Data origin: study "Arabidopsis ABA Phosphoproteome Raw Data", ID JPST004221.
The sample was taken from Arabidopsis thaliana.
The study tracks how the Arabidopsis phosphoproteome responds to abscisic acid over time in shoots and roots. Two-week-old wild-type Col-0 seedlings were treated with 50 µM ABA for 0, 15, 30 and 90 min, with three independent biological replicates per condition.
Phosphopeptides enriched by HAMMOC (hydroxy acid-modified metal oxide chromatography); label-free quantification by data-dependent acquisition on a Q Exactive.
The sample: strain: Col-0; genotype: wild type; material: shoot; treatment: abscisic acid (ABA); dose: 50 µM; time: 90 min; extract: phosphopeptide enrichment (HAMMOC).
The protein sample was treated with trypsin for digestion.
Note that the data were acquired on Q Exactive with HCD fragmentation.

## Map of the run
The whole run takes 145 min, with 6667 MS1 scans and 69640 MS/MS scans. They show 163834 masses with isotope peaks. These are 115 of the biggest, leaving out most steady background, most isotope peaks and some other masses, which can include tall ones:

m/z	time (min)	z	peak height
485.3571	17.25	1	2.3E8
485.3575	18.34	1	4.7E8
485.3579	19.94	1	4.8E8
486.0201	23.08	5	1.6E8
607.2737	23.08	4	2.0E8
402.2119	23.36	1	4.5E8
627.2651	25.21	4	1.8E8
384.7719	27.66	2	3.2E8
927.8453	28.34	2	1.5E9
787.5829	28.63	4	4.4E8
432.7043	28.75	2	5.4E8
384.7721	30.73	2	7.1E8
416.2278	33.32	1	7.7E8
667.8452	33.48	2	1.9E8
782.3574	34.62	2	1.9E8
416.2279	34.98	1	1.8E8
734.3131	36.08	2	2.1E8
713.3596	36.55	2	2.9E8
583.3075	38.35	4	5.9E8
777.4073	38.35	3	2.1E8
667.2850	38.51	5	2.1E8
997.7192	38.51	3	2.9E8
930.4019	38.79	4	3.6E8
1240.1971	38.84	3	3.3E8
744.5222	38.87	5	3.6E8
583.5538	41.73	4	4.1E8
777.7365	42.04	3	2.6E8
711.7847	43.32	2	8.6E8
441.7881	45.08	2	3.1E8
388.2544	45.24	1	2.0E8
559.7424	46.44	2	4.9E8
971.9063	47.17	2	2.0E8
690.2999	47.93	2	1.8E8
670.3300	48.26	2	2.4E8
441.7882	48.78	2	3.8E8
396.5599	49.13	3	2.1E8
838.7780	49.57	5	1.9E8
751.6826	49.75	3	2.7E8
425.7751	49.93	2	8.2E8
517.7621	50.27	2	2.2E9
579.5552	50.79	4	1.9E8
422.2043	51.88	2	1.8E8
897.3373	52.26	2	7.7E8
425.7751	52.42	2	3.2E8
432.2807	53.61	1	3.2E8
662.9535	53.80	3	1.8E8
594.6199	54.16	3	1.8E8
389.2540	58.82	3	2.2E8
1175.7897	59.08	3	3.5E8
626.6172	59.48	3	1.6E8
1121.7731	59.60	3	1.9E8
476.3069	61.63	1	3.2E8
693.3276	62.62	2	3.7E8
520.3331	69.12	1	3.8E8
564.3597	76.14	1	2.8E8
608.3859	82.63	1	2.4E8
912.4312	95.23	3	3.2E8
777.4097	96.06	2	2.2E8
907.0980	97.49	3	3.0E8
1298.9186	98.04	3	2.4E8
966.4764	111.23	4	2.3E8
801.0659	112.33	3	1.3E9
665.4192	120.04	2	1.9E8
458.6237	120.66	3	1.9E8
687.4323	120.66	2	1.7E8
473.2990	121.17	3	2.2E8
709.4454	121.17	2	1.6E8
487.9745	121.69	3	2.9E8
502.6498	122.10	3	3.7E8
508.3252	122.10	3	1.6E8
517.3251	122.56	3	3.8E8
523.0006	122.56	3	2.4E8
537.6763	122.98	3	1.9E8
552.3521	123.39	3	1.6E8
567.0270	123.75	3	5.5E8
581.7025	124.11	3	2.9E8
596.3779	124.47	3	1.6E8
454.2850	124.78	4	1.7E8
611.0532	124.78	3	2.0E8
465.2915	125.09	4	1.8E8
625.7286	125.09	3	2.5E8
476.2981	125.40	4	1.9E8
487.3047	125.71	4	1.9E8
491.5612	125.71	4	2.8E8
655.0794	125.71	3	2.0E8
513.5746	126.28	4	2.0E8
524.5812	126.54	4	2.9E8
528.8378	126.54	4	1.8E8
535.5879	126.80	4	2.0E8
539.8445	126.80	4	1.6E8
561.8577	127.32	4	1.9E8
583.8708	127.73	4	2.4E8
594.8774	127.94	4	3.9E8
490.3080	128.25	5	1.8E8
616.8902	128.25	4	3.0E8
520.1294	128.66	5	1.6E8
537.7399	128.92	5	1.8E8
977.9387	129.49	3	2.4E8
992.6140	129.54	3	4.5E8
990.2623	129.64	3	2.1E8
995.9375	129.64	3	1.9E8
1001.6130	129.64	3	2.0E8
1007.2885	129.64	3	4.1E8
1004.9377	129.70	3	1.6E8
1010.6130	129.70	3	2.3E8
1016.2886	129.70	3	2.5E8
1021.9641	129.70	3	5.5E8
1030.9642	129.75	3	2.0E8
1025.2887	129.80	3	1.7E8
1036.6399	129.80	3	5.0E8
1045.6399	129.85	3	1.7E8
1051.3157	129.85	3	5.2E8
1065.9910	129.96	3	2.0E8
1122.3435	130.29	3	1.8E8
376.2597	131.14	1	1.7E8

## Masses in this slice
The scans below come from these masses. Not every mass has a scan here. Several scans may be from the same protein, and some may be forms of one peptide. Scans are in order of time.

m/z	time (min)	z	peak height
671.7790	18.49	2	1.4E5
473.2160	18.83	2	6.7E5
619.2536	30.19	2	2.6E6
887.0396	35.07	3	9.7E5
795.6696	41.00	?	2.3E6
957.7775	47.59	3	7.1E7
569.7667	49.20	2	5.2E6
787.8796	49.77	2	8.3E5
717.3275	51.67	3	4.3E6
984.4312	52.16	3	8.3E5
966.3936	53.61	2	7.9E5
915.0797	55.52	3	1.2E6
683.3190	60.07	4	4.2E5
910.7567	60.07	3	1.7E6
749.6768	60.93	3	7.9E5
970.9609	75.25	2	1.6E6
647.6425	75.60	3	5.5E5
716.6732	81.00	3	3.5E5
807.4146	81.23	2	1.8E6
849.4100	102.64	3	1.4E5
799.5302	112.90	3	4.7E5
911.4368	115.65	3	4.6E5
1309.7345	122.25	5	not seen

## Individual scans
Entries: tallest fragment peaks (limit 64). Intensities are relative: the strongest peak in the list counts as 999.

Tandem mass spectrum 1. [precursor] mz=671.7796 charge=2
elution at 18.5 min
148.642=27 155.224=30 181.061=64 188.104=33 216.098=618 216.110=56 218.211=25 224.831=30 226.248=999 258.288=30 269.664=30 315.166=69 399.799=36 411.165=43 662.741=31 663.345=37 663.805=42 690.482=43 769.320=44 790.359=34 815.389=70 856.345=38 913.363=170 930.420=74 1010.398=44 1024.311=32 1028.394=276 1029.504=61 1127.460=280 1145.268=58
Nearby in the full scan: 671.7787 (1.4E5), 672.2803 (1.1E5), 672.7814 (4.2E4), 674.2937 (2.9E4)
Best match: SQVDGSTEQS(ph)PK
Estimated confidence: near certain
Source protein: Pre-mRNA-processing factor 39-1 (PRP39-1, Q93ZR3)
Labelled peaks:
216.098 b2
1127.460 y10
1028.394 y9
913.363 y8
930.420 y9-H3PO4
815.389 y8-H3PO4
315.166 b3
769.320 y6
411.165 y3
856.345 y7
188.104 a2

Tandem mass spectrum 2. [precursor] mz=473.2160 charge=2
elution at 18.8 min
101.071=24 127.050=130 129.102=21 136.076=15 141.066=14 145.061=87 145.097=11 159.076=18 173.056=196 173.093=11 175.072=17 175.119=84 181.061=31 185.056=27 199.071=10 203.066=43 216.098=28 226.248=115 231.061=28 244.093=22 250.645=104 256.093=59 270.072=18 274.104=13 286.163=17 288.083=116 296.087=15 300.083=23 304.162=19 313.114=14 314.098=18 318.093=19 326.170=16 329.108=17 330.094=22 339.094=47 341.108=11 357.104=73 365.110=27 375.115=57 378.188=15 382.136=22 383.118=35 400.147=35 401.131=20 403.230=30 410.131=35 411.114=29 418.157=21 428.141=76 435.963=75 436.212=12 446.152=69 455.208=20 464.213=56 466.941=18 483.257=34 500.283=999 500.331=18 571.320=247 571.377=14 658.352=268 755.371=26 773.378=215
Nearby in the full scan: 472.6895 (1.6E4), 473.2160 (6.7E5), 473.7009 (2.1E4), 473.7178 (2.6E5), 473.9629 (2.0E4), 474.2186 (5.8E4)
Best match: GDDSAPVER
Estimated confidence: near certain
Source protein: 29 kDa ribonucleoprotein, chloroplastic (CP29A, Q43349)
Labelled peaks:
500.283 y4
658.352 y6
571.320 y5
773.378 y7
173.056 b2
288.083 b3
250.645 y4++
145.061 a2
175.119 y1
428.141 b5-H2O
357.104 b4-H2O
446.152 b5
256.093 DSA-H2O internal
375.115 b4
464.213 precursor-H2O++
203.066 DS internal
483.257 y4-NH3
403.230 y3
231.061 DD internal
185.056 DS-H2O internal
755.371 y7-H2O
300.083 DDS-H2O internal
418.157 a5
304.162 y2
318.093 DDS internal
159.076 SA internal
270.072 b3-H2O
286.163 y5++
175.072 DS-CO internal
326.170 PVE internal
378.188 y7-H2O++
141.066 SA-H2O internal
274.104 DSA internal

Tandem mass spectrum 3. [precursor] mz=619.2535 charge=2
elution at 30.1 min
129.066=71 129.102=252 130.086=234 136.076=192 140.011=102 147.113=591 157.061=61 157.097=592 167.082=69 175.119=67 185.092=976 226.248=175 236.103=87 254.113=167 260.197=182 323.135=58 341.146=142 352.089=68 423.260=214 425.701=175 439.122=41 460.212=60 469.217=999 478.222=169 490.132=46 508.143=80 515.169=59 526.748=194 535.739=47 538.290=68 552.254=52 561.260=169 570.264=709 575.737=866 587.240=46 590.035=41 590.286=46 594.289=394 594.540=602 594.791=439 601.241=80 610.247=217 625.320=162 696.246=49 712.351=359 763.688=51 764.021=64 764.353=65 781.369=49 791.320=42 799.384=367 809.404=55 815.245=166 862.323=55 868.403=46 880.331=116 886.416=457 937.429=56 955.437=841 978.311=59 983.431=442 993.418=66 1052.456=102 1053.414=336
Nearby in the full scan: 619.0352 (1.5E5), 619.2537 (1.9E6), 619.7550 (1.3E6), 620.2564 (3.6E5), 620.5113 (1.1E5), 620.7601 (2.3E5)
Best match: SPS(ph)SSSSDYIK
Estimated confidence: near certain
Source protein: Sorting nexin 2A (SNX2A, Q8L5Z7)
Labelled peaks:
185.092 b2
575.737 y10++
955.437 y9-H3PO4
570.264 precursor-H3PO4++
157.097 a2
147.113 y1
886.416 y8
799.384 y7
712.351 y6
1053.414 y9
129.102 y1-H2O
130.086 y1-NH3
610.247 precursor-H2O++
423.260 y3
526.748 y10-H3PO4++
136.076 immonium Y
260.197 y2
478.222 y9-H3PO4++
254.113 b3-H3PO4
815.245 b8
625.320 y5
341.146 b4-H3PO4
880.331 b9-H3PO4
508.143 b5-H2O
167.082 b2-H2O
352.089 b3
538.290 y4
993.418 b10-H3PO4
978.311 b9
781.369 y7-H2O
868.403 y8-H2O
439.122 b4

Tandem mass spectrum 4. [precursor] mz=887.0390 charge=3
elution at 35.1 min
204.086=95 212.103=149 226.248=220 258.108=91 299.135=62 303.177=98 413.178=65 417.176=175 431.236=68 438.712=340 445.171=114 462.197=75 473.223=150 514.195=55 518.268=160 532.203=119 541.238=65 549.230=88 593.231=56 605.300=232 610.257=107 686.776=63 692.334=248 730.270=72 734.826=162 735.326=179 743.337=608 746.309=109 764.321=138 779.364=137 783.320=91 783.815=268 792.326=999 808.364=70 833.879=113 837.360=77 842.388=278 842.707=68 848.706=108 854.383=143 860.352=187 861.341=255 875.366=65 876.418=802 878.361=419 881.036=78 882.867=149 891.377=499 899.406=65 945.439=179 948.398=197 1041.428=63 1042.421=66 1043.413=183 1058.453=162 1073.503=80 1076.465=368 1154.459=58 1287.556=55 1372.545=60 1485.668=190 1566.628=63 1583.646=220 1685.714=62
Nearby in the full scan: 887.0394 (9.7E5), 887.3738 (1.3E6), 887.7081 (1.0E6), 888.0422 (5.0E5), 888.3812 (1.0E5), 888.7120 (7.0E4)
Best match: QEGFSSQNPTPNSNQS(ph)PSSSSQQR
Estimated confidence: near certain
Source protein: Probable transcriptional regulator SLK1 (SLK1, Q0WVM7)
Labelled peaks:
792.326 y14++
876.418 y8
743.337 y14-H3PO4++
891.377 y16++
878.361 b8
1076.465 b10
438.712 y8++
842.388 y16-H3PO4++
783.815 y14-NH3++
861.341 b8-NH3
692.334 y6
605.300 y5
1583.646 y14
948.398 y17++
1485.668 y14-H3PO4
860.352 b8-H2O
1043.413 y9
945.439 y9-H3PO4
417.176 SSQN internal
1058.453 b10-H2O
518.268 y4
473.223 y9-H3PO4++
882.867 y16-NH3++
212.103 NP internal
854.383 precursor-H3PO4+++
764.321 b7
779.364 y7
532.203 b5-NH3
445.171 b4-NH3
746.309 b7-H2O
303.177 y2
258.108 b2
783.320 y14-H2O++
549.230 b5
1073.503 y10-H3PO4
881.036 precursor-H2O+++
462.197 b4
431.236 y3
541.238 PNSNQ internal
899.406 y17-H3PO4++
413.178 PNSN internal
1566.628 y14-NH3
686.776 y12++
1685.714 b16-H3PO4
299.135 PNS internal
1372.545 y12
1287.556 b12

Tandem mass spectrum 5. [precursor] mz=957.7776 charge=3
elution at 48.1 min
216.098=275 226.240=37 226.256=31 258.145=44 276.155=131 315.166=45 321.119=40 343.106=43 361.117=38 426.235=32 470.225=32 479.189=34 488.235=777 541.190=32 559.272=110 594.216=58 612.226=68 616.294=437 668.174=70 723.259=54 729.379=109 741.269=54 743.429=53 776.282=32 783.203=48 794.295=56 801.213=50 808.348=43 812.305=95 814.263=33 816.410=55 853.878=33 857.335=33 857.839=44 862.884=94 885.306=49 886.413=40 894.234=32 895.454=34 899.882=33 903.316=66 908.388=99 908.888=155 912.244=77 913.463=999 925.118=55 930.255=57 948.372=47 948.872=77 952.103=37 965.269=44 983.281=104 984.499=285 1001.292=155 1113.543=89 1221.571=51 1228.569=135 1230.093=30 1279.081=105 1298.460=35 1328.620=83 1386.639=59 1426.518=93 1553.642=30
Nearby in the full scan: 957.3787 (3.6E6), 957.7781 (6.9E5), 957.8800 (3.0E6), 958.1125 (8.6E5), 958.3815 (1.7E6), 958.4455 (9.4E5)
Best match: SQVDGSTEQSPKLESASS(ph)TEPEELKK
Estimated confidence: long shot
Could also be: SQVDGSTEQSPKLESAS(ph)STEPEELKK (long shot); SQVDGSTEQSPKLES(ph)ASSTEPEELKK (long shot); SQVDGSTEQSPKLESASST(ph)EPEELKK (long shot)
Same sequence; the site is what is uncertain.
Source protein: Pre-mRNA-processing factor 39-1 (PRP39-1, Q93ZR3), if the peptide is right
Labelled peaks (top candidate):
216.098 b2
1279.081 y23++
1328.620 y24++
925.118 precursor-H3PO4+++
743.429 y6
1221.571 y22++
315.166 b3
952.103 precursor-NH3+++
1230.093 y23-H3PO4++

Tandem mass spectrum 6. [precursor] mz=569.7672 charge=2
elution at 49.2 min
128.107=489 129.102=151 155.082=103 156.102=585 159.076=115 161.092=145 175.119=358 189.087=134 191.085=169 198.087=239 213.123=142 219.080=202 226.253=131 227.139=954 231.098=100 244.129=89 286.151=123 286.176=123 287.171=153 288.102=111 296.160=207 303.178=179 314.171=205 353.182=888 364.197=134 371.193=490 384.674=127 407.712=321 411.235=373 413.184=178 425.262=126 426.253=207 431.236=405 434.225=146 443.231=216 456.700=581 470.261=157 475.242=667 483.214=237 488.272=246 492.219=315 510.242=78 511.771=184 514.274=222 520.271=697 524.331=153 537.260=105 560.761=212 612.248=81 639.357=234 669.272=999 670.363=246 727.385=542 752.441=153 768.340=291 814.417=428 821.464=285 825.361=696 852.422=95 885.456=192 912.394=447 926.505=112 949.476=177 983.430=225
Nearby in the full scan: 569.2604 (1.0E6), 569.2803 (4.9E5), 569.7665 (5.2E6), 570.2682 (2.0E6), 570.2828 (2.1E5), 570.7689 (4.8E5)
Best match: unassigned

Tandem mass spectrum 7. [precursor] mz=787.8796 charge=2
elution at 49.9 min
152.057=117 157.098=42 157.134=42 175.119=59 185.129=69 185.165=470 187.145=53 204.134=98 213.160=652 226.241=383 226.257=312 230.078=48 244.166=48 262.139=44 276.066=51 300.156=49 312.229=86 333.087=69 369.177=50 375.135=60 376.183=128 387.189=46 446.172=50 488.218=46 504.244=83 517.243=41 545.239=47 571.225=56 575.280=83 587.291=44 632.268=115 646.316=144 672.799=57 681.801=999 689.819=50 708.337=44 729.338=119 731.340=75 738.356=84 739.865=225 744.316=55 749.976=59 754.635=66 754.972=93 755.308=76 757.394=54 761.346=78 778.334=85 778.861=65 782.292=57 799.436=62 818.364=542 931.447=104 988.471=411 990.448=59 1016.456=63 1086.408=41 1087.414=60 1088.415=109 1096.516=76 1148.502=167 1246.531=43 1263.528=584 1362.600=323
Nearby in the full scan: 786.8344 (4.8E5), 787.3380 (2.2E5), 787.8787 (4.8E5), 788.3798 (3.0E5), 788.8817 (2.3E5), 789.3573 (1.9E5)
Best match: LVVDLT(ph)RLWS(ph)GR
Estimated confidence: very likely
Source protein: Isoform 2 of MDIS1-interacting receptor like kinase 2 (MIK2, Q8VZG8-2)
Labelled peaks:
681.801 y10++
213.160 b2
1263.528 y9
185.165 a2
1362.600 y10
1148.502 y8
632.268 y9++
312.229 b3
731.340 y11++
175.119 y1
672.799 y10-H2O++

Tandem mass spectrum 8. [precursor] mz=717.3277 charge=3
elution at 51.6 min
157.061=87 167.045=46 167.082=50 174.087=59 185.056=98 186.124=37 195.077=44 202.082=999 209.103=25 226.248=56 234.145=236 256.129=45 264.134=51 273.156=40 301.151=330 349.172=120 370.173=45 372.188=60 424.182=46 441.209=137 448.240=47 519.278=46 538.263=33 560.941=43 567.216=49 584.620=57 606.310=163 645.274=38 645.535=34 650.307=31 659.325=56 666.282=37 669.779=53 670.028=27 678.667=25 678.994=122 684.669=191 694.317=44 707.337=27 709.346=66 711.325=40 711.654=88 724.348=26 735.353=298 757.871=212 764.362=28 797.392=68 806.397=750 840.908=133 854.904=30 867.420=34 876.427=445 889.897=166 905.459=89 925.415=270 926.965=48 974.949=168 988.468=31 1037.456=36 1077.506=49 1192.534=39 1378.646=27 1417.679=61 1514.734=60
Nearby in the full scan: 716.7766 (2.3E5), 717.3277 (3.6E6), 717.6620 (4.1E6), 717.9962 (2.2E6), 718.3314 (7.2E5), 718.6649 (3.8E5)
Best match: SNVAS(ph)PPPKDGDGIESAVDSK
Estimated confidence: near certain
Source protein: WPP domain-containing protein 1 (WPP1, Q9FMH6)
Labelled peaks:
202.082 b2
806.397 y16++
876.427 y18-H3PO4++
301.151 b3
735.353 y7
925.415 y18++
234.145 y2
757.871 y15++
684.669 precursor-H3PO4+++
974.949 y19++
889.897 y17++
606.310 y6
441.209 b5-H3PO4
840.908 y17-H3PO4++
349.172 y3
185.056 b2-NH3
905.459 y9
711.654 precursor-NH3+++
797.392 y16-H2O++
709.346 y14++
1417.679 y14
372.188 b4
1514.734 y15
174.087 a2
659.325 b14-H3PO4++
1077.506 y11
448.240 y4
519.278 y5
273.156 a3
711.325 precursor-H2O+++
1192.534 y12
538.263 b6-H3PO4

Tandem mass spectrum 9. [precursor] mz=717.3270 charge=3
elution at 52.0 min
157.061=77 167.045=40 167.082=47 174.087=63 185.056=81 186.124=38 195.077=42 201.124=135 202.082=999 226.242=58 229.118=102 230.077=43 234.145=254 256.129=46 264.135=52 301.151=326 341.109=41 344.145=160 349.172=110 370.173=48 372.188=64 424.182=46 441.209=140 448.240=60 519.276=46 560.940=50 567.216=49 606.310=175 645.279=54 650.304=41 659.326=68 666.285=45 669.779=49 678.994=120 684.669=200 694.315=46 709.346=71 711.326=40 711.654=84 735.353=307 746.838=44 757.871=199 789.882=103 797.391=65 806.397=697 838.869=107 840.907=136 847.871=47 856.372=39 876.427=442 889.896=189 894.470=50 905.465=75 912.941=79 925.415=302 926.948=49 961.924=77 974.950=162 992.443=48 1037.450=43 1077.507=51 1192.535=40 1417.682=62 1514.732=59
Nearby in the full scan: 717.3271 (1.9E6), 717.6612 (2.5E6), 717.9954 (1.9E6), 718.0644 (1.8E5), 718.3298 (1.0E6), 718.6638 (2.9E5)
The same precursor as scan 8 and at about the same time. Recurring here: scan 8's y14, y14++, y15, y15++, y16++, y17++, y18++ and y19++.
Best match: SNVAS(ph)PPPKDGDGIESAVDSK
Estimated confidence: near certain
Source protein: WPP domain-containing protein 1 (WPP1, Q9FMH6)
Labelled peaks:
202.082 b2
806.397 y16++
876.427 y18-H3PO4++
301.151 b3
735.353 y7
925.415 y18++
234.145 y2
684.669 precursor-H3PO4+++
757.871 y15++
889.896 y17++
606.310 y6
974.950 y19++
441.209 b5-H3PO4
840.907 y17-H3PO4++
349.172 y3
711.654 precursor-NH3+++
185.056 b2-NH3
905.465 y9
709.346 y14++
659.326 b14-H3PO4++
797.391 y16-H2O++
372.188 b4
174.087 a2
1417.682 y14
448.240 y4
1514.732 y15
1077.507 y11
519.276 y5
230.077 GDG internal
650.304 y19+++
711.326 precursor-H2O+++
1192.535 y12

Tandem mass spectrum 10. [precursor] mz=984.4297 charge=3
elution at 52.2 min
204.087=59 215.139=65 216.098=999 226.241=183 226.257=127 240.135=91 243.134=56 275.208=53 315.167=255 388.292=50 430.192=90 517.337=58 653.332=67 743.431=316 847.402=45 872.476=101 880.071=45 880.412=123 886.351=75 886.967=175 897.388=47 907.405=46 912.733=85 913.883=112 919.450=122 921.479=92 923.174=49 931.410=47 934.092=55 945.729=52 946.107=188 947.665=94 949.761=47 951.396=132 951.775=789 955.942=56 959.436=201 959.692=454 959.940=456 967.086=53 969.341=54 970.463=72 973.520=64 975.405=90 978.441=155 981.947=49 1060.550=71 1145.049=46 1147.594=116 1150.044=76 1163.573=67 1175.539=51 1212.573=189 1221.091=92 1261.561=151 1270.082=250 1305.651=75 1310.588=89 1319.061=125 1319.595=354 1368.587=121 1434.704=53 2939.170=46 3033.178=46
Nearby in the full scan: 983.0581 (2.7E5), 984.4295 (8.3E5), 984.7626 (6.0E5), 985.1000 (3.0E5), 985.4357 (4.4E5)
Best match: SQVDGS(ph)TEQS(ph)PKLESASSTEPEELKK
Estimated confidence: toss-up
Could also be: SQVDGST(ph)EQS(ph)PKLESASSTEPEELKK (toss-up)
Same sequence; the site is what is uncertain.
Source protein: Pre-mRNA-processing factor 39-1 (PRP39-1, Q93ZR3)
Labelled peaks (top candidate):
216.098 b2
951.775 precursor-H3PO4+++
1319.595 y24-H3PO4++
743.431 y6
315.167 b3
1270.082 y23-H3PO4++
1212.573 y22-H3PO4++
886.967 y16++
978.441 precursor-H2O+++
1261.561 y22++
1319.061 y23++
1368.587 y24++
1147.594 y10
872.476 y7
921.479 y17-H3PO4++
430.192 b4
912.733 y24+++
1305.651 y12
970.463 y17++
1060.550 y9
653.332 y12++
215.139 LE-CO internal
973.520 y8
517.337 y4
243.134 LE internal
275.208 y2
1434.704 y13
388.292 y3
897.388 b17-H3PO4++

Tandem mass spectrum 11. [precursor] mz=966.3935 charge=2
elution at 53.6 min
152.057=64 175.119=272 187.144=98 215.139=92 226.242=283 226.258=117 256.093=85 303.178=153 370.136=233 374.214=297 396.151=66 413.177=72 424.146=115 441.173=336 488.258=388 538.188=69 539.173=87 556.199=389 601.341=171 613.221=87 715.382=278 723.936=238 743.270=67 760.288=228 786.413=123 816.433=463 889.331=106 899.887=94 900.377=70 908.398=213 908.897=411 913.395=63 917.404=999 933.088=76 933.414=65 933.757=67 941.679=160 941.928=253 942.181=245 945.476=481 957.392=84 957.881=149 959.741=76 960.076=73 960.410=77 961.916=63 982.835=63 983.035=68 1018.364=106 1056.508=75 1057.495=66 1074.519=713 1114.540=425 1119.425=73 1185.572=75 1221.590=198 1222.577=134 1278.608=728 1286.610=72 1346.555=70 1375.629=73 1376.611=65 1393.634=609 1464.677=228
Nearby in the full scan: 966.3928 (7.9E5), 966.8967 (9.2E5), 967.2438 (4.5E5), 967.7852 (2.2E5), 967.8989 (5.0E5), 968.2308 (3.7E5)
Best match: GS(ph)ENADGFEETNLNAQR
Estimated confidence: near certain
Source protein: Sorting nexin 2A (SNX2A, Q8L5Z7)
Labelled peaks:
917.404 precursor-H3PO4++
1278.608 y11
1074.519 y9
1393.634 y12
945.476 y8
816.433 y7
556.199 b6-H3PO4
488.258 y4
441.173 b5-H3PO4
374.214 y3
715.382 y6
175.119 y1
370.136 b4-H3PO4
1464.677 y13
760.288 b8-H3PO4
1221.590 y10
601.341 y5
303.178 y2
957.881 precursor-NH3++
889.331 b9-H3PO4
613.221 b7-H3PO4
256.093 b3-H3PO4
957.392 precursor-H2O++
1056.508 y9-H2O
1119.425 b11-H3PO4
1375.629 y12-H2O
1346.555 b13-H3PO4
1057.495 y9-NH3
1376.611 y12-NH3

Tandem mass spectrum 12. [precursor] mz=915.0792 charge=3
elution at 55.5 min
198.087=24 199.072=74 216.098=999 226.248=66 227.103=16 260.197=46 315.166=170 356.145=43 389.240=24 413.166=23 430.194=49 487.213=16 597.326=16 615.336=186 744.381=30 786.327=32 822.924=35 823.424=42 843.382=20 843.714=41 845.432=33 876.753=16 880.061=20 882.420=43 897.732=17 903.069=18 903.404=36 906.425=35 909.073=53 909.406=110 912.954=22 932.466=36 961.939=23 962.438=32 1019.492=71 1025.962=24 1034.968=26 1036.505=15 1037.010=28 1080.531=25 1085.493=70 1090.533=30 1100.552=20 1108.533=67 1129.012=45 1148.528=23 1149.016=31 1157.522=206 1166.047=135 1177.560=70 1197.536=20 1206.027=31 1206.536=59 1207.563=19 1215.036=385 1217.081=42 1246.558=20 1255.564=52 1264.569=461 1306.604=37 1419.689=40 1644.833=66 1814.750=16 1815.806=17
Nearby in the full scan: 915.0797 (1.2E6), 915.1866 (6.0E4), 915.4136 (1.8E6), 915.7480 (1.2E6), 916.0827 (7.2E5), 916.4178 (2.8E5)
Best match: SQVDGSTEQS(ph)PKLESASSTEPEELK
Estimated confidence: near certain
Source protein: Pre-mRNA-processing factor 39-1 (PRP39-1, Q93ZR3)
Labelled peaks:
216.098 b2
1264.569 y23++
1215.036 y22++
1157.522 y21++
615.336 y5
315.166 b3
1166.047 y22-H3PO4++
909.406 precursor-NH3+++
199.072 b2-NH3
1019.492 y9
1085.493 y19++
1177.560 y11
1108.533 y21-H3PO4++
1644.833 y15
1206.536 y22-H2O++ iso1
909.073 precursor-H2O+++
1255.564 y23-H2O++
430.194 b4
260.197 y2
1129.012 y20++
356.145 EPE internal
882.420 precursor-H3PO4+++
823.424 y15++ iso1
843.714 y23+++ iso1
1419.689 y13
1306.604 y12
932.466 y8
906.425 y16++
822.924 y15++
845.432 y7
786.327 b8-H2O
962.438 y17-NH3++ iso1
1206.027 y22-H2O++
1149.016 y21-NH3++
1090.533 y10
744.381 y6
1037.010 y19-H3PO4++ iso1
1034.968 y18++
1025.962 y18-H2O++
198.087 b2-H2O
389.240 y3
961.939 y17-NH3++
1148.528 y21-H2O++
413.166 b4-NH3
843.382 y23+++
227.103 EP internal
487.213 b5
597.326 y5-H2O
1036.505 y19-H3PO4++

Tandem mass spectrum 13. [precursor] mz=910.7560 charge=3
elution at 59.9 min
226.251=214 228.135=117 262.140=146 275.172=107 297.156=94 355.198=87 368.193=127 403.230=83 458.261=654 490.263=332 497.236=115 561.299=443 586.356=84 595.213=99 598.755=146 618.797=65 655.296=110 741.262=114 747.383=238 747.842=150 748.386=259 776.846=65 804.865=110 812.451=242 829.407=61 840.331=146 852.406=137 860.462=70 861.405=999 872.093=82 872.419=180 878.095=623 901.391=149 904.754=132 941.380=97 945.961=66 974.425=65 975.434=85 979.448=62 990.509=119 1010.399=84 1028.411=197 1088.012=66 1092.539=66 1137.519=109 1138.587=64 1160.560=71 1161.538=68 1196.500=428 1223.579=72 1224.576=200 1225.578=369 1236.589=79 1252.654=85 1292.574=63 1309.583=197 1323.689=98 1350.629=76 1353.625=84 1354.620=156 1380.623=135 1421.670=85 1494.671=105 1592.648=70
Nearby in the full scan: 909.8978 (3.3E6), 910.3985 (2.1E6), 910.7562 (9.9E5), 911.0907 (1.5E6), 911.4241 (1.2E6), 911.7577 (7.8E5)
Best match: DAAC(cam)EGHVTSPAIANGSLS(ph)PEKPVDK
Estimated confidence: very likely
Source protein: E3 ubiquitin-protein ligase BRE1-like 2 (HUB2, Q9C895)
Labelled peaks:
458.261 y4
878.095 precursor-H3PO4+++
1196.500 b12
812.451 y7
1028.411 b10
1309.583 b13
747.842 b15++
262.140 y2
598.755 b12++
840.331 b8
1380.623 b14
904.754 precursor-H2O+++
741.262 b7
655.296 b13++
1494.671 b15
1323.689 y13-H3PO4
941.380 b9
355.198 PEK internal
1252.654 y12-H3PO4
1421.670 y13
586.356 y5
1010.399 b10-H2O
1236.589 y11
1350.629 y12
1092.539 y9
1088.012 b22-H3PO4++
945.961 y18++
618.797 y11++
1292.574 b25++
979.448 y8

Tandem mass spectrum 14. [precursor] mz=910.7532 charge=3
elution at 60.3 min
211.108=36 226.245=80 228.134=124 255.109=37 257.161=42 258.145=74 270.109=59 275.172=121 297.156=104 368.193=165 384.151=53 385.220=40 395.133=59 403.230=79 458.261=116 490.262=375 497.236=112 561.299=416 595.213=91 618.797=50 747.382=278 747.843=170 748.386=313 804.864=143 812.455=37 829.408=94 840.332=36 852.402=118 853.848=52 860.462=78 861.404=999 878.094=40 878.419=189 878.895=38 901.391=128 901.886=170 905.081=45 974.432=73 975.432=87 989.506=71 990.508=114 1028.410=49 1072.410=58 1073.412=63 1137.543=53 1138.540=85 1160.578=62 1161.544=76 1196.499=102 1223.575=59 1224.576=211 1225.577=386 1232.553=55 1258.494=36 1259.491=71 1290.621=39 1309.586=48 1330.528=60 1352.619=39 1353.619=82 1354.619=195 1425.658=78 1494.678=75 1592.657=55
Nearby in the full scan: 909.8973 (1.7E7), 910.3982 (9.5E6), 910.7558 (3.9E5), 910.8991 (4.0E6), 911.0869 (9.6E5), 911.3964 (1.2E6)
Same precursor as scan 13 and at about the same time. The peaks in common include that scan's b10, b12, b13, b15, b15++, y4, y7 and y11++.
Best match: DAAC(cam)EGHVTSPAIANGSLS(ph)PEKPVDK
Estimated confidence: likely
Could also be: DAAC(cam)EGHVTSPAIANGS(ph)LSPEKPVDK (long shot)
Same sequence; the site is what is uncertain.
Source protein: E3 ubiquitin-protein ligase BRE1-like 2 (HUB2, Q9C895)
Labelled peaks (top candidate):
747.843 b15++
458.261 y4
1196.499 b12
1161.544 y10-H2O
1494.678 b15
618.797 y11++
1028.410 b10
1309.586 b13
905.081 precursor-NH3+++
878.094 precursor-H3PO4+++
812.455 y7
840.332 b8

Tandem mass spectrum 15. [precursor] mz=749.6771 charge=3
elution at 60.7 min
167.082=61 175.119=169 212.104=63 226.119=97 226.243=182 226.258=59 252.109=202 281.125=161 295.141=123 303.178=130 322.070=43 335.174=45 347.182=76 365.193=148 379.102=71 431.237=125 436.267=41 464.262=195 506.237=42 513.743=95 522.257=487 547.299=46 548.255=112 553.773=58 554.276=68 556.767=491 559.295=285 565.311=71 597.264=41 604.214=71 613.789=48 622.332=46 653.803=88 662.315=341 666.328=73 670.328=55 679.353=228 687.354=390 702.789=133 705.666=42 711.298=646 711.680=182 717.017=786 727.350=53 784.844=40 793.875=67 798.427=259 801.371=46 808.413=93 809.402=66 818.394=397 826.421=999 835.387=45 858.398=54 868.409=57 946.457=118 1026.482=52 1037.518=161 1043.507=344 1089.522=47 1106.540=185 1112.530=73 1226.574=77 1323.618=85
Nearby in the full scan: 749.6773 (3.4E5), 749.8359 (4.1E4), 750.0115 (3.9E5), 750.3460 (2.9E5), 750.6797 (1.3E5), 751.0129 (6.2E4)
Best match: HNLVTGGFPNS(ph)PQMQQQQR
Estimated confidence: near certain
Source protein: Probable transcriptional regulator SLK1 (SLK1, Q0WVM7)
Labelled peaks:
826.421 b8
717.017 precursor-H3PO4+++
711.298 y11++
556.767 y9-H3PO4++
522.257 y8++
818.394 y6
687.354 y5
1043.507 y8
559.295 y4
798.427 a8
679.353 b7
252.109 b2
464.262 b4
1106.540 b11-H3PO4
175.119 y1
1037.518 b10
365.193 b3
702.789 y11-NH3++
303.178 y2
431.237 y3
946.457 y7
226.119 PQ internal
513.743 y8-NH3++
808.413 b8-H2O
1323.618 y11-H3PO4
1226.574 y10-H3PO4
347.182 b3-H2O
1112.530 y9-H3PO4
666.328 b13-H3PO4++
604.214 PNS(ph)PQ internal
379.102 PNS(ph) internal
565.311 b5
554.276 b11-H3PO4++ iso1
809.402 b8-NH3
212.104 PN internal
553.773 b11-H3PO4++
670.328 y5-NH3
1026.482 y8-NH3
613.789 y10-H3PO4++
801.371 y6-NH3
547.299 b5-H2O
622.332 b6
436.267 a4
784.844 y12++

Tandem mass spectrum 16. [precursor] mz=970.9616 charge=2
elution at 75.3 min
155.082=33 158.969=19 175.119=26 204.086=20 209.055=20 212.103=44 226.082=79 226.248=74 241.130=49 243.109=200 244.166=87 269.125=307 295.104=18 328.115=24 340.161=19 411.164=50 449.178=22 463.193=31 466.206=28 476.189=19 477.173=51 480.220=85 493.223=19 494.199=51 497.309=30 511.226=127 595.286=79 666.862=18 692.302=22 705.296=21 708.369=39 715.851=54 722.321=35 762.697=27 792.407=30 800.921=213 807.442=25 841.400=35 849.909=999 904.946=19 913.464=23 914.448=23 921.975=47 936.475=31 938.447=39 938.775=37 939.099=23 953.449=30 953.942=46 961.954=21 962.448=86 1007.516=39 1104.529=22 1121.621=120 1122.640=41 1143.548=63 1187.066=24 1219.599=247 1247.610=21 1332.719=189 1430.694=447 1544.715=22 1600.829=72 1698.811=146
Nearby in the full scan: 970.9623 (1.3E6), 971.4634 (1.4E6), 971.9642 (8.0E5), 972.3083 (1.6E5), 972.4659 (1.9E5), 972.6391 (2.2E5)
Best match: NQPGNPNPDAEVIALS(ph)PK
Estimated confidence: near certain
Source protein: Protein indeterminate-domain 6, chloroplastic (IDD6, Q8RWX7)
Labelled peaks:
849.909 y16++
1430.694 y13
269.125 PGN internal
1219.599 y11
800.921 y16-H3PO4++
243.109 b2
1332.719 y13-H3PO4
1698.811 y16
511.226 b5
1121.621 y11-H3PO4
244.166 y2
962.448 precursor-NH3++
480.220 PGNPN internal
595.286 y5
226.082 b2-NH3
1600.829 y16-H3PO4
715.851 y13++
494.199 b5-NH3
411.164 y3
921.975 precursor-H3PO4++
212.103 NP internal
1007.516 y9
708.369 y6
722.321 b7
841.400 y16-NH3++
155.082 PG internal
936.475 y8
497.309 y5-H3PO4
807.442 y7
449.178 ALS(ph)P internal
1104.529 y10-H2O
961.954 precursor-H2O++
705.296 b7-NH3
340.161 b3
666.862 y13-H3PO4++

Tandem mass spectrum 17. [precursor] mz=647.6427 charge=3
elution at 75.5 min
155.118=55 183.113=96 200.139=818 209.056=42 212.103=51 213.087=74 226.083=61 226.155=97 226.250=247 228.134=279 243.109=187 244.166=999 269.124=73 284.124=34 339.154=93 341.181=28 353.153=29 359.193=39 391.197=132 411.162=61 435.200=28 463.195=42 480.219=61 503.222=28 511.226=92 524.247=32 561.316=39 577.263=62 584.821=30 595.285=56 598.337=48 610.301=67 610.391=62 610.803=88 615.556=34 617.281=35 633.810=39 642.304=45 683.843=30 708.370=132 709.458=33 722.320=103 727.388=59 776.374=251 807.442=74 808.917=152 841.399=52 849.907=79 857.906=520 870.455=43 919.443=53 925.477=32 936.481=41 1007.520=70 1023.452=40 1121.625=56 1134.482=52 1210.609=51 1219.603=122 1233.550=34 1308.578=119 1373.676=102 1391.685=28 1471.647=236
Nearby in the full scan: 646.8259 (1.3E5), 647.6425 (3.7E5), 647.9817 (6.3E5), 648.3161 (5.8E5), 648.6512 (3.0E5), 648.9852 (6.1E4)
The same neutral mass as scan 16, in a different charge state and at about the same time. Recurring here: that scan's y3, y5, y6, y7, y8, y9, y11 and y16++.
Best match: NQPGNPNPDAEVIALS(ph)PK
Estimated confidence: near certain
Source protein: Protein indeterminate-domain 6, chloroplastic (IDD6, Q8RWX7)
Labelled peaks:
244.166 y2
243.109 b2
708.370 y6
1219.603 y11
722.320 b7
226.155 y2-H2O
511.226 b5
610.803 y11++ iso1
849.907 y16++
807.442 y7
269.124 PGN internal
1007.520 y9
610.301 y11++
610.391 y6-H3PO4
411.162 y3
480.219 PGNPN internal
226.083 b2-NH3
595.285 y5
1121.625 y11-H3PO4
841.399 y16-NH3++
1134.482 b11
936.481 y8
561.316 y11-H3PO4++
1233.550 b12
284.124 PDA internal
709.458 y7-H3PO4
524.247 y4

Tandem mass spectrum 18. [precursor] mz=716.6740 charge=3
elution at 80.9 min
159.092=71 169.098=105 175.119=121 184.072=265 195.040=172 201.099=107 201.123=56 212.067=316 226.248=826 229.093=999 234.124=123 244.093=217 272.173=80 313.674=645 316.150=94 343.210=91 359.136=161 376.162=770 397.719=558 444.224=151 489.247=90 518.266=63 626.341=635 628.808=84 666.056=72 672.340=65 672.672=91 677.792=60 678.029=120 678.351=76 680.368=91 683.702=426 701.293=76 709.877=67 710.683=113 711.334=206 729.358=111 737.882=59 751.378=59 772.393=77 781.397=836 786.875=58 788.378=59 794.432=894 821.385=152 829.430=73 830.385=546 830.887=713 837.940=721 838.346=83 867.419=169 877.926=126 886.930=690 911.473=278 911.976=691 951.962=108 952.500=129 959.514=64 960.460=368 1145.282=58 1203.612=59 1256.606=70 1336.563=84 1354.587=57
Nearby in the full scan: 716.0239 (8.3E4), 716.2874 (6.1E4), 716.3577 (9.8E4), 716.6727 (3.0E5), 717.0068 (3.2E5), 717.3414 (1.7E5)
Best match: NNFISDRPAT(ph)GTPAPWAPR
Estimated confidence: near certain
Source protein: Nuclear pore complex protein NUP133 (NUP133, F4IGA5)
Labelled peaks:
229.093 b2
794.432 y7
781.397 y15-H3PO4++
376.162 b3
837.940 y16-H3PO4++
830.887 y15++ iso1
886.930 y16++
313.674 y5++
626.341 y5
397.719 y7++
830.385 y15++
960.460 y17++
212.067 b2-NH3
911.473 y17-H3PO4++
359.136 b3-NH3
821.385 y15-H2O++
952.500 y9
877.926 y16-H2O++
175.119 y1
729.358 y13++
201.099 a2
169.098 PA internal
316.150 ISD internal
680.368 y13-H3PO4++
343.210 y3
489.247 b4
628.808 b12-H3PO4++
1336.563 b12-H2O
272.173 y2
159.092 immonium W
1256.606 b12-H3PO4
677.792 b12++
737.882 y14-H3PO4++
786.875 y14++
1354.587 b12
201.123 IS internal

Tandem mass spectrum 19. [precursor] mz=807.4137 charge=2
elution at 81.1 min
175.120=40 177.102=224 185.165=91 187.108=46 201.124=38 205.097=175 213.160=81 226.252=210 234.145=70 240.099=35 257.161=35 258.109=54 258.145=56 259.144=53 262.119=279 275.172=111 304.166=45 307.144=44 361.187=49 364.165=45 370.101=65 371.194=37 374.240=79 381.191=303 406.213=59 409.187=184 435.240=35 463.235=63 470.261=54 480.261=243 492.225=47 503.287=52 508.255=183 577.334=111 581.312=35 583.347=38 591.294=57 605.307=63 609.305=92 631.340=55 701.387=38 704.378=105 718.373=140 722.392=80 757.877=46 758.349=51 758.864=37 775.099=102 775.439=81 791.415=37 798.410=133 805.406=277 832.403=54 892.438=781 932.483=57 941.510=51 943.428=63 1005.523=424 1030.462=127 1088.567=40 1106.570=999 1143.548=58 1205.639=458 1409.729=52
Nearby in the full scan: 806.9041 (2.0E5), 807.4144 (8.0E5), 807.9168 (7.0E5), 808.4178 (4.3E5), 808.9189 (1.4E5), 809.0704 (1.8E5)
Best match: GFGFVTLSSSQEVQK
Estimated confidence: near certain
Source protein: 29 kDa ribonucleoprotein, chloroplastic (CP29A, Q43349)
Labelled peaks:
1106.570 y10
892.438 y8
1205.639 y11
1005.523 y9
381.191 a4
262.119 b3
805.406 y7
480.261 a5
177.102 a2
409.187 b4
508.255 b5
205.097 b2
718.373 y6
798.410 precursor-H2O++
275.172 y2
704.378 b7-H2O
609.305 b6
722.392 b7
374.240 y3
591.294 b6-H2O
258.145 y2-NH3
631.340 y5
258.109 QE internal
503.287 y4
1409.729 y13
304.166 GFV internal
1088.567 y10-H2O
201.124 VT internal
791.415 b8-H2O
581.312 a6
240.099 QE-H2O internal
257.161 y2-H2O

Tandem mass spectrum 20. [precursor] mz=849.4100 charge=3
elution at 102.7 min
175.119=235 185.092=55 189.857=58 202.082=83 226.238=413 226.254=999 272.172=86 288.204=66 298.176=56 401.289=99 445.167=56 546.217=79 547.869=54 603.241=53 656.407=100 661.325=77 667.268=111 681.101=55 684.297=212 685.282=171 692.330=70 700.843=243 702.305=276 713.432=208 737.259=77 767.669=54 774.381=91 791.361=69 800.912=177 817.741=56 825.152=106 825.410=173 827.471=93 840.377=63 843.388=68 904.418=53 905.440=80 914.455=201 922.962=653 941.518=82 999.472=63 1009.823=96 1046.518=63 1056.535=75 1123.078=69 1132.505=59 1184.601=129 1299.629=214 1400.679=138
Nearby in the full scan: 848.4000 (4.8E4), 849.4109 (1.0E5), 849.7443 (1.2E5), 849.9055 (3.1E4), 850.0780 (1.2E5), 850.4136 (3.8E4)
Best match: NSDQTGVPSLFTN(deam)GADNNGPSALLR
Estimated confidence: near certain
Source protein: Protein indeterminate-domain 6, chloroplastic (IDD6, Q8RWX7)
Labelled peaks:
922.962 y18++
702.305 b7
700.843 y14++
175.119 y1
1299.629 y13
684.297 b7-H2O
713.432 y7
914.455 y18-NH3++
685.282 b7-NH3
1400.679 y14
1184.601 y12
656.407 y6
401.289 y3
827.471 y8
774.381 y15++
202.082 b2
941.518 y9
546.217 b5
1056.535 y10
692.330 y14-NH3++
288.204 y2
999.472 b10
298.176 PSL internal
445.167 b4
185.092 PS internal
603.241 b6

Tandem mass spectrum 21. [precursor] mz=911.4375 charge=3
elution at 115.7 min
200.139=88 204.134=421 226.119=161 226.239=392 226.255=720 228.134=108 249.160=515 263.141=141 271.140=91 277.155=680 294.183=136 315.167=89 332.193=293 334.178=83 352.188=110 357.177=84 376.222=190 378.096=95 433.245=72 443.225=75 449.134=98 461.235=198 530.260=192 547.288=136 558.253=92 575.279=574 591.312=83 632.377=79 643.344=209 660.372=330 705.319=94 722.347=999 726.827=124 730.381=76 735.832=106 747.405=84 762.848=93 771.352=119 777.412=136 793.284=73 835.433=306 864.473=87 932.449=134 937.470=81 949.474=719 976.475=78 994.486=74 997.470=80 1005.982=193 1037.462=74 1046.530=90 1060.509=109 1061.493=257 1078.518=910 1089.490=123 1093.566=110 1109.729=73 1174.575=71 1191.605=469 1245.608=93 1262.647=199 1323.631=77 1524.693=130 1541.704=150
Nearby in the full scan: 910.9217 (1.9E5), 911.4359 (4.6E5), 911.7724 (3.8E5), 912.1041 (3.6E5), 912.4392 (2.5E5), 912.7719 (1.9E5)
Best match: LYVGNLSW(kyn)GVDDM(ox)ALENLFNEQGK
Estimated confidence: very likely
Source protein: 29 kDa ribonucleoprotein, chloroplastic (CP29A, Q43349)
Labelled peaks:
722.347 y6
1078.518 y9
949.474 y8
277.155 b2
575.279 y5
249.160 a2
1191.605 y10
204.134 y2
660.372 b6
835.433 y7
332.193 y3
1061.493 y9-NH3
643.344 b6-NH3
1262.647 y11
461.235 y4
530.260 b5-NH3
376.222 b3
1541.704 b14
263.141 YV internal
547.288 b5
932.449 y8-NH3
1524.693 y13
1093.566 b10
1060.509 y9-H2O
228.134 NL internal
449.134 DDM(ox)A internal
378.096 DDM(ox) internal
705.319 y6-NH3
1245.608 y11-NH3
762.848 y13++
558.253 y5-NH3
271.140 VGN internal
315.167 y3-NH3
200.139 NL-CO internal
357.177 LEN internal
747.405 b7
937.470 b8
632.377 a6
1323.631 b12
730.381 b7-NH3
443.225 y4-H2O
433.245 b4
1174.575 y10-NH3

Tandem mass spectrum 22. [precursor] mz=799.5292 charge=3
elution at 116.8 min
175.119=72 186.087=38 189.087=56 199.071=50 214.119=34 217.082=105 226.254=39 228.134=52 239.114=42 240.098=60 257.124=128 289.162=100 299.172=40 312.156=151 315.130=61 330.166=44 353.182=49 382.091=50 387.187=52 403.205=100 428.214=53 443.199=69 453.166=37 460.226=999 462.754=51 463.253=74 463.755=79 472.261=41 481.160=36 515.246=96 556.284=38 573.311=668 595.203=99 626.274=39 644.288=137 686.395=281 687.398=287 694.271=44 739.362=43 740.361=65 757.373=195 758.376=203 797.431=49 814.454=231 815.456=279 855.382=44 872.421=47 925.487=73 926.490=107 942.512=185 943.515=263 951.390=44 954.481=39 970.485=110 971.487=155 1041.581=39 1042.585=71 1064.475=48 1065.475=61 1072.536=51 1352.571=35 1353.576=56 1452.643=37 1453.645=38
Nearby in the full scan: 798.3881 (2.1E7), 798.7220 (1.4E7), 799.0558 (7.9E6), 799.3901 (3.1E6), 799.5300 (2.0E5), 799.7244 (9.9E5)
Best match: no reliable match

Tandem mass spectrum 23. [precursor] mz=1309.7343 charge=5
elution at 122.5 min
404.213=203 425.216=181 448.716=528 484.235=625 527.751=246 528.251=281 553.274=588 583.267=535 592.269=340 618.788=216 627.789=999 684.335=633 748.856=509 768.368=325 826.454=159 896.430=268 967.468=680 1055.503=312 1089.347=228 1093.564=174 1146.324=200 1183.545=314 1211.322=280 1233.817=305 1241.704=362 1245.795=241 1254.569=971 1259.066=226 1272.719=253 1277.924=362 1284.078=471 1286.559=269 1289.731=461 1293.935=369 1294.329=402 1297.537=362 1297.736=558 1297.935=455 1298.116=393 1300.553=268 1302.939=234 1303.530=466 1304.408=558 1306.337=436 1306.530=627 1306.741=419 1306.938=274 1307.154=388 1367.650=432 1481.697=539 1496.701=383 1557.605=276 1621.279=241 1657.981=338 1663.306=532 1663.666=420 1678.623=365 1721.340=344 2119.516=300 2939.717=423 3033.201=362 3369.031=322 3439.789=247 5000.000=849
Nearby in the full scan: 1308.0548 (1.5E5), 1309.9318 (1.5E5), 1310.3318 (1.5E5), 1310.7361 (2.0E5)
Best match: no confident match

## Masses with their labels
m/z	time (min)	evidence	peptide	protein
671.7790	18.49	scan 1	SQVDGSTEQS(ph)PK	PRP39-1
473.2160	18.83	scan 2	GDDSAPVER	CP29A
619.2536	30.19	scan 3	SPS(ph)SSSSDYIK	SNX2A
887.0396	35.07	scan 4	QEGFSSQNPTPNSNQS(ph)PSSSSQQR	SLK1
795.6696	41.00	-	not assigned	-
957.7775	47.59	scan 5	SQVDGSTEQSPKLESASS(ph)TEPEELKK (only a guess)	PRP39-1, if the peptide is right
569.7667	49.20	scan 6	not assigned	-
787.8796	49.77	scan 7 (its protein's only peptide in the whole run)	LVVDLT(ph)RLWS(ph)GR	MIK2 (rests on one peptide)
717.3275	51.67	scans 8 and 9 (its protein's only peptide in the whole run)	SNVAS(ph)PPPKDGDGIESAVDSK	WPP1 (rests on one peptide)
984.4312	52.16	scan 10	SQVDGS(ph)TEQS(ph)PKLESASSTEPEELKK (site uncertain)	PRP39-1
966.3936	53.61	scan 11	GS(ph)ENADGFEETNLNAQR	SNX2A
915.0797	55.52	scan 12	SQVDGSTEQS(ph)PKLESASSTEPEELK	PRP39-1
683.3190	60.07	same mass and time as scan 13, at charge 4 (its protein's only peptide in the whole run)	DAAC(cam)EGHVTSPAIANGSLS(ph)PEKPVDK	HUB2 (rests on one peptide)
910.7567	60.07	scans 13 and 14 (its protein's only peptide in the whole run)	DAAC(cam)EGHVTSPAIANGSLS(ph)PEKPVDK	HUB2 (rests on one peptide)
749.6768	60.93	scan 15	HNLVTGGFPNS(ph)PQMQQQQR	SLK1
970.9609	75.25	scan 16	NQPGNPNPDAEVIALS(ph)PK	IDD6
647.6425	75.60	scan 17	NQPGNPNPDAEVIALS(ph)PK	IDD6
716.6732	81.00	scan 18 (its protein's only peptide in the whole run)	NNFISDRPAT(ph)GTPAPWAPR	NUP133 (rests on one peptide)
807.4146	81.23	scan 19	GFGFVTLSSSQEVQK	CP29A
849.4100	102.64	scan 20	NSDQTGVPSLFTN(deam)GADNNGPSALLR	IDD6
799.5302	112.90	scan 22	not assigned	-
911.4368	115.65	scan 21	LYVGNLSW(kyn)GVDDM(ox)ALENLFNEQGK	CP29A
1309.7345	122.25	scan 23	not assigned	-

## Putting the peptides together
- Scans 1, 10 and 12: 3 peptides of Pre-mRNA-processing factor 39-1 (PRP39-1, Q93ZR3). These scans cover residues 295-320 of its 768 residues. Scan 5 may belong here too.
- Scans 2, 19 and 21: 3 peptides of 29 kDa ribonucleoprotein, chloroplastic (CP29A, Q43349). These scans cover residues 84-92, 259-282 and 299-313 of its 342 residues.
- Scans 3 and 11: 2 peptides of Sorting nexin 2A (SNX2A, Q8L5Z7). These scans cover residues 3-19 and 144-154 of its 587 residues.
- Scans 4 and 15: 2 peptides of Probable transcriptional regulator SLK1 (SLK1, Q0WVM7). These scans cover residues 584-626 of its 748 residues.
- Scans 16, 17 and 20: 2 peptides of Protein indeterminate-domain 6, chloroplastic (IDD6, Q8RWX7). These scans cover residues 57-74 and 340-364 of its 467 residues.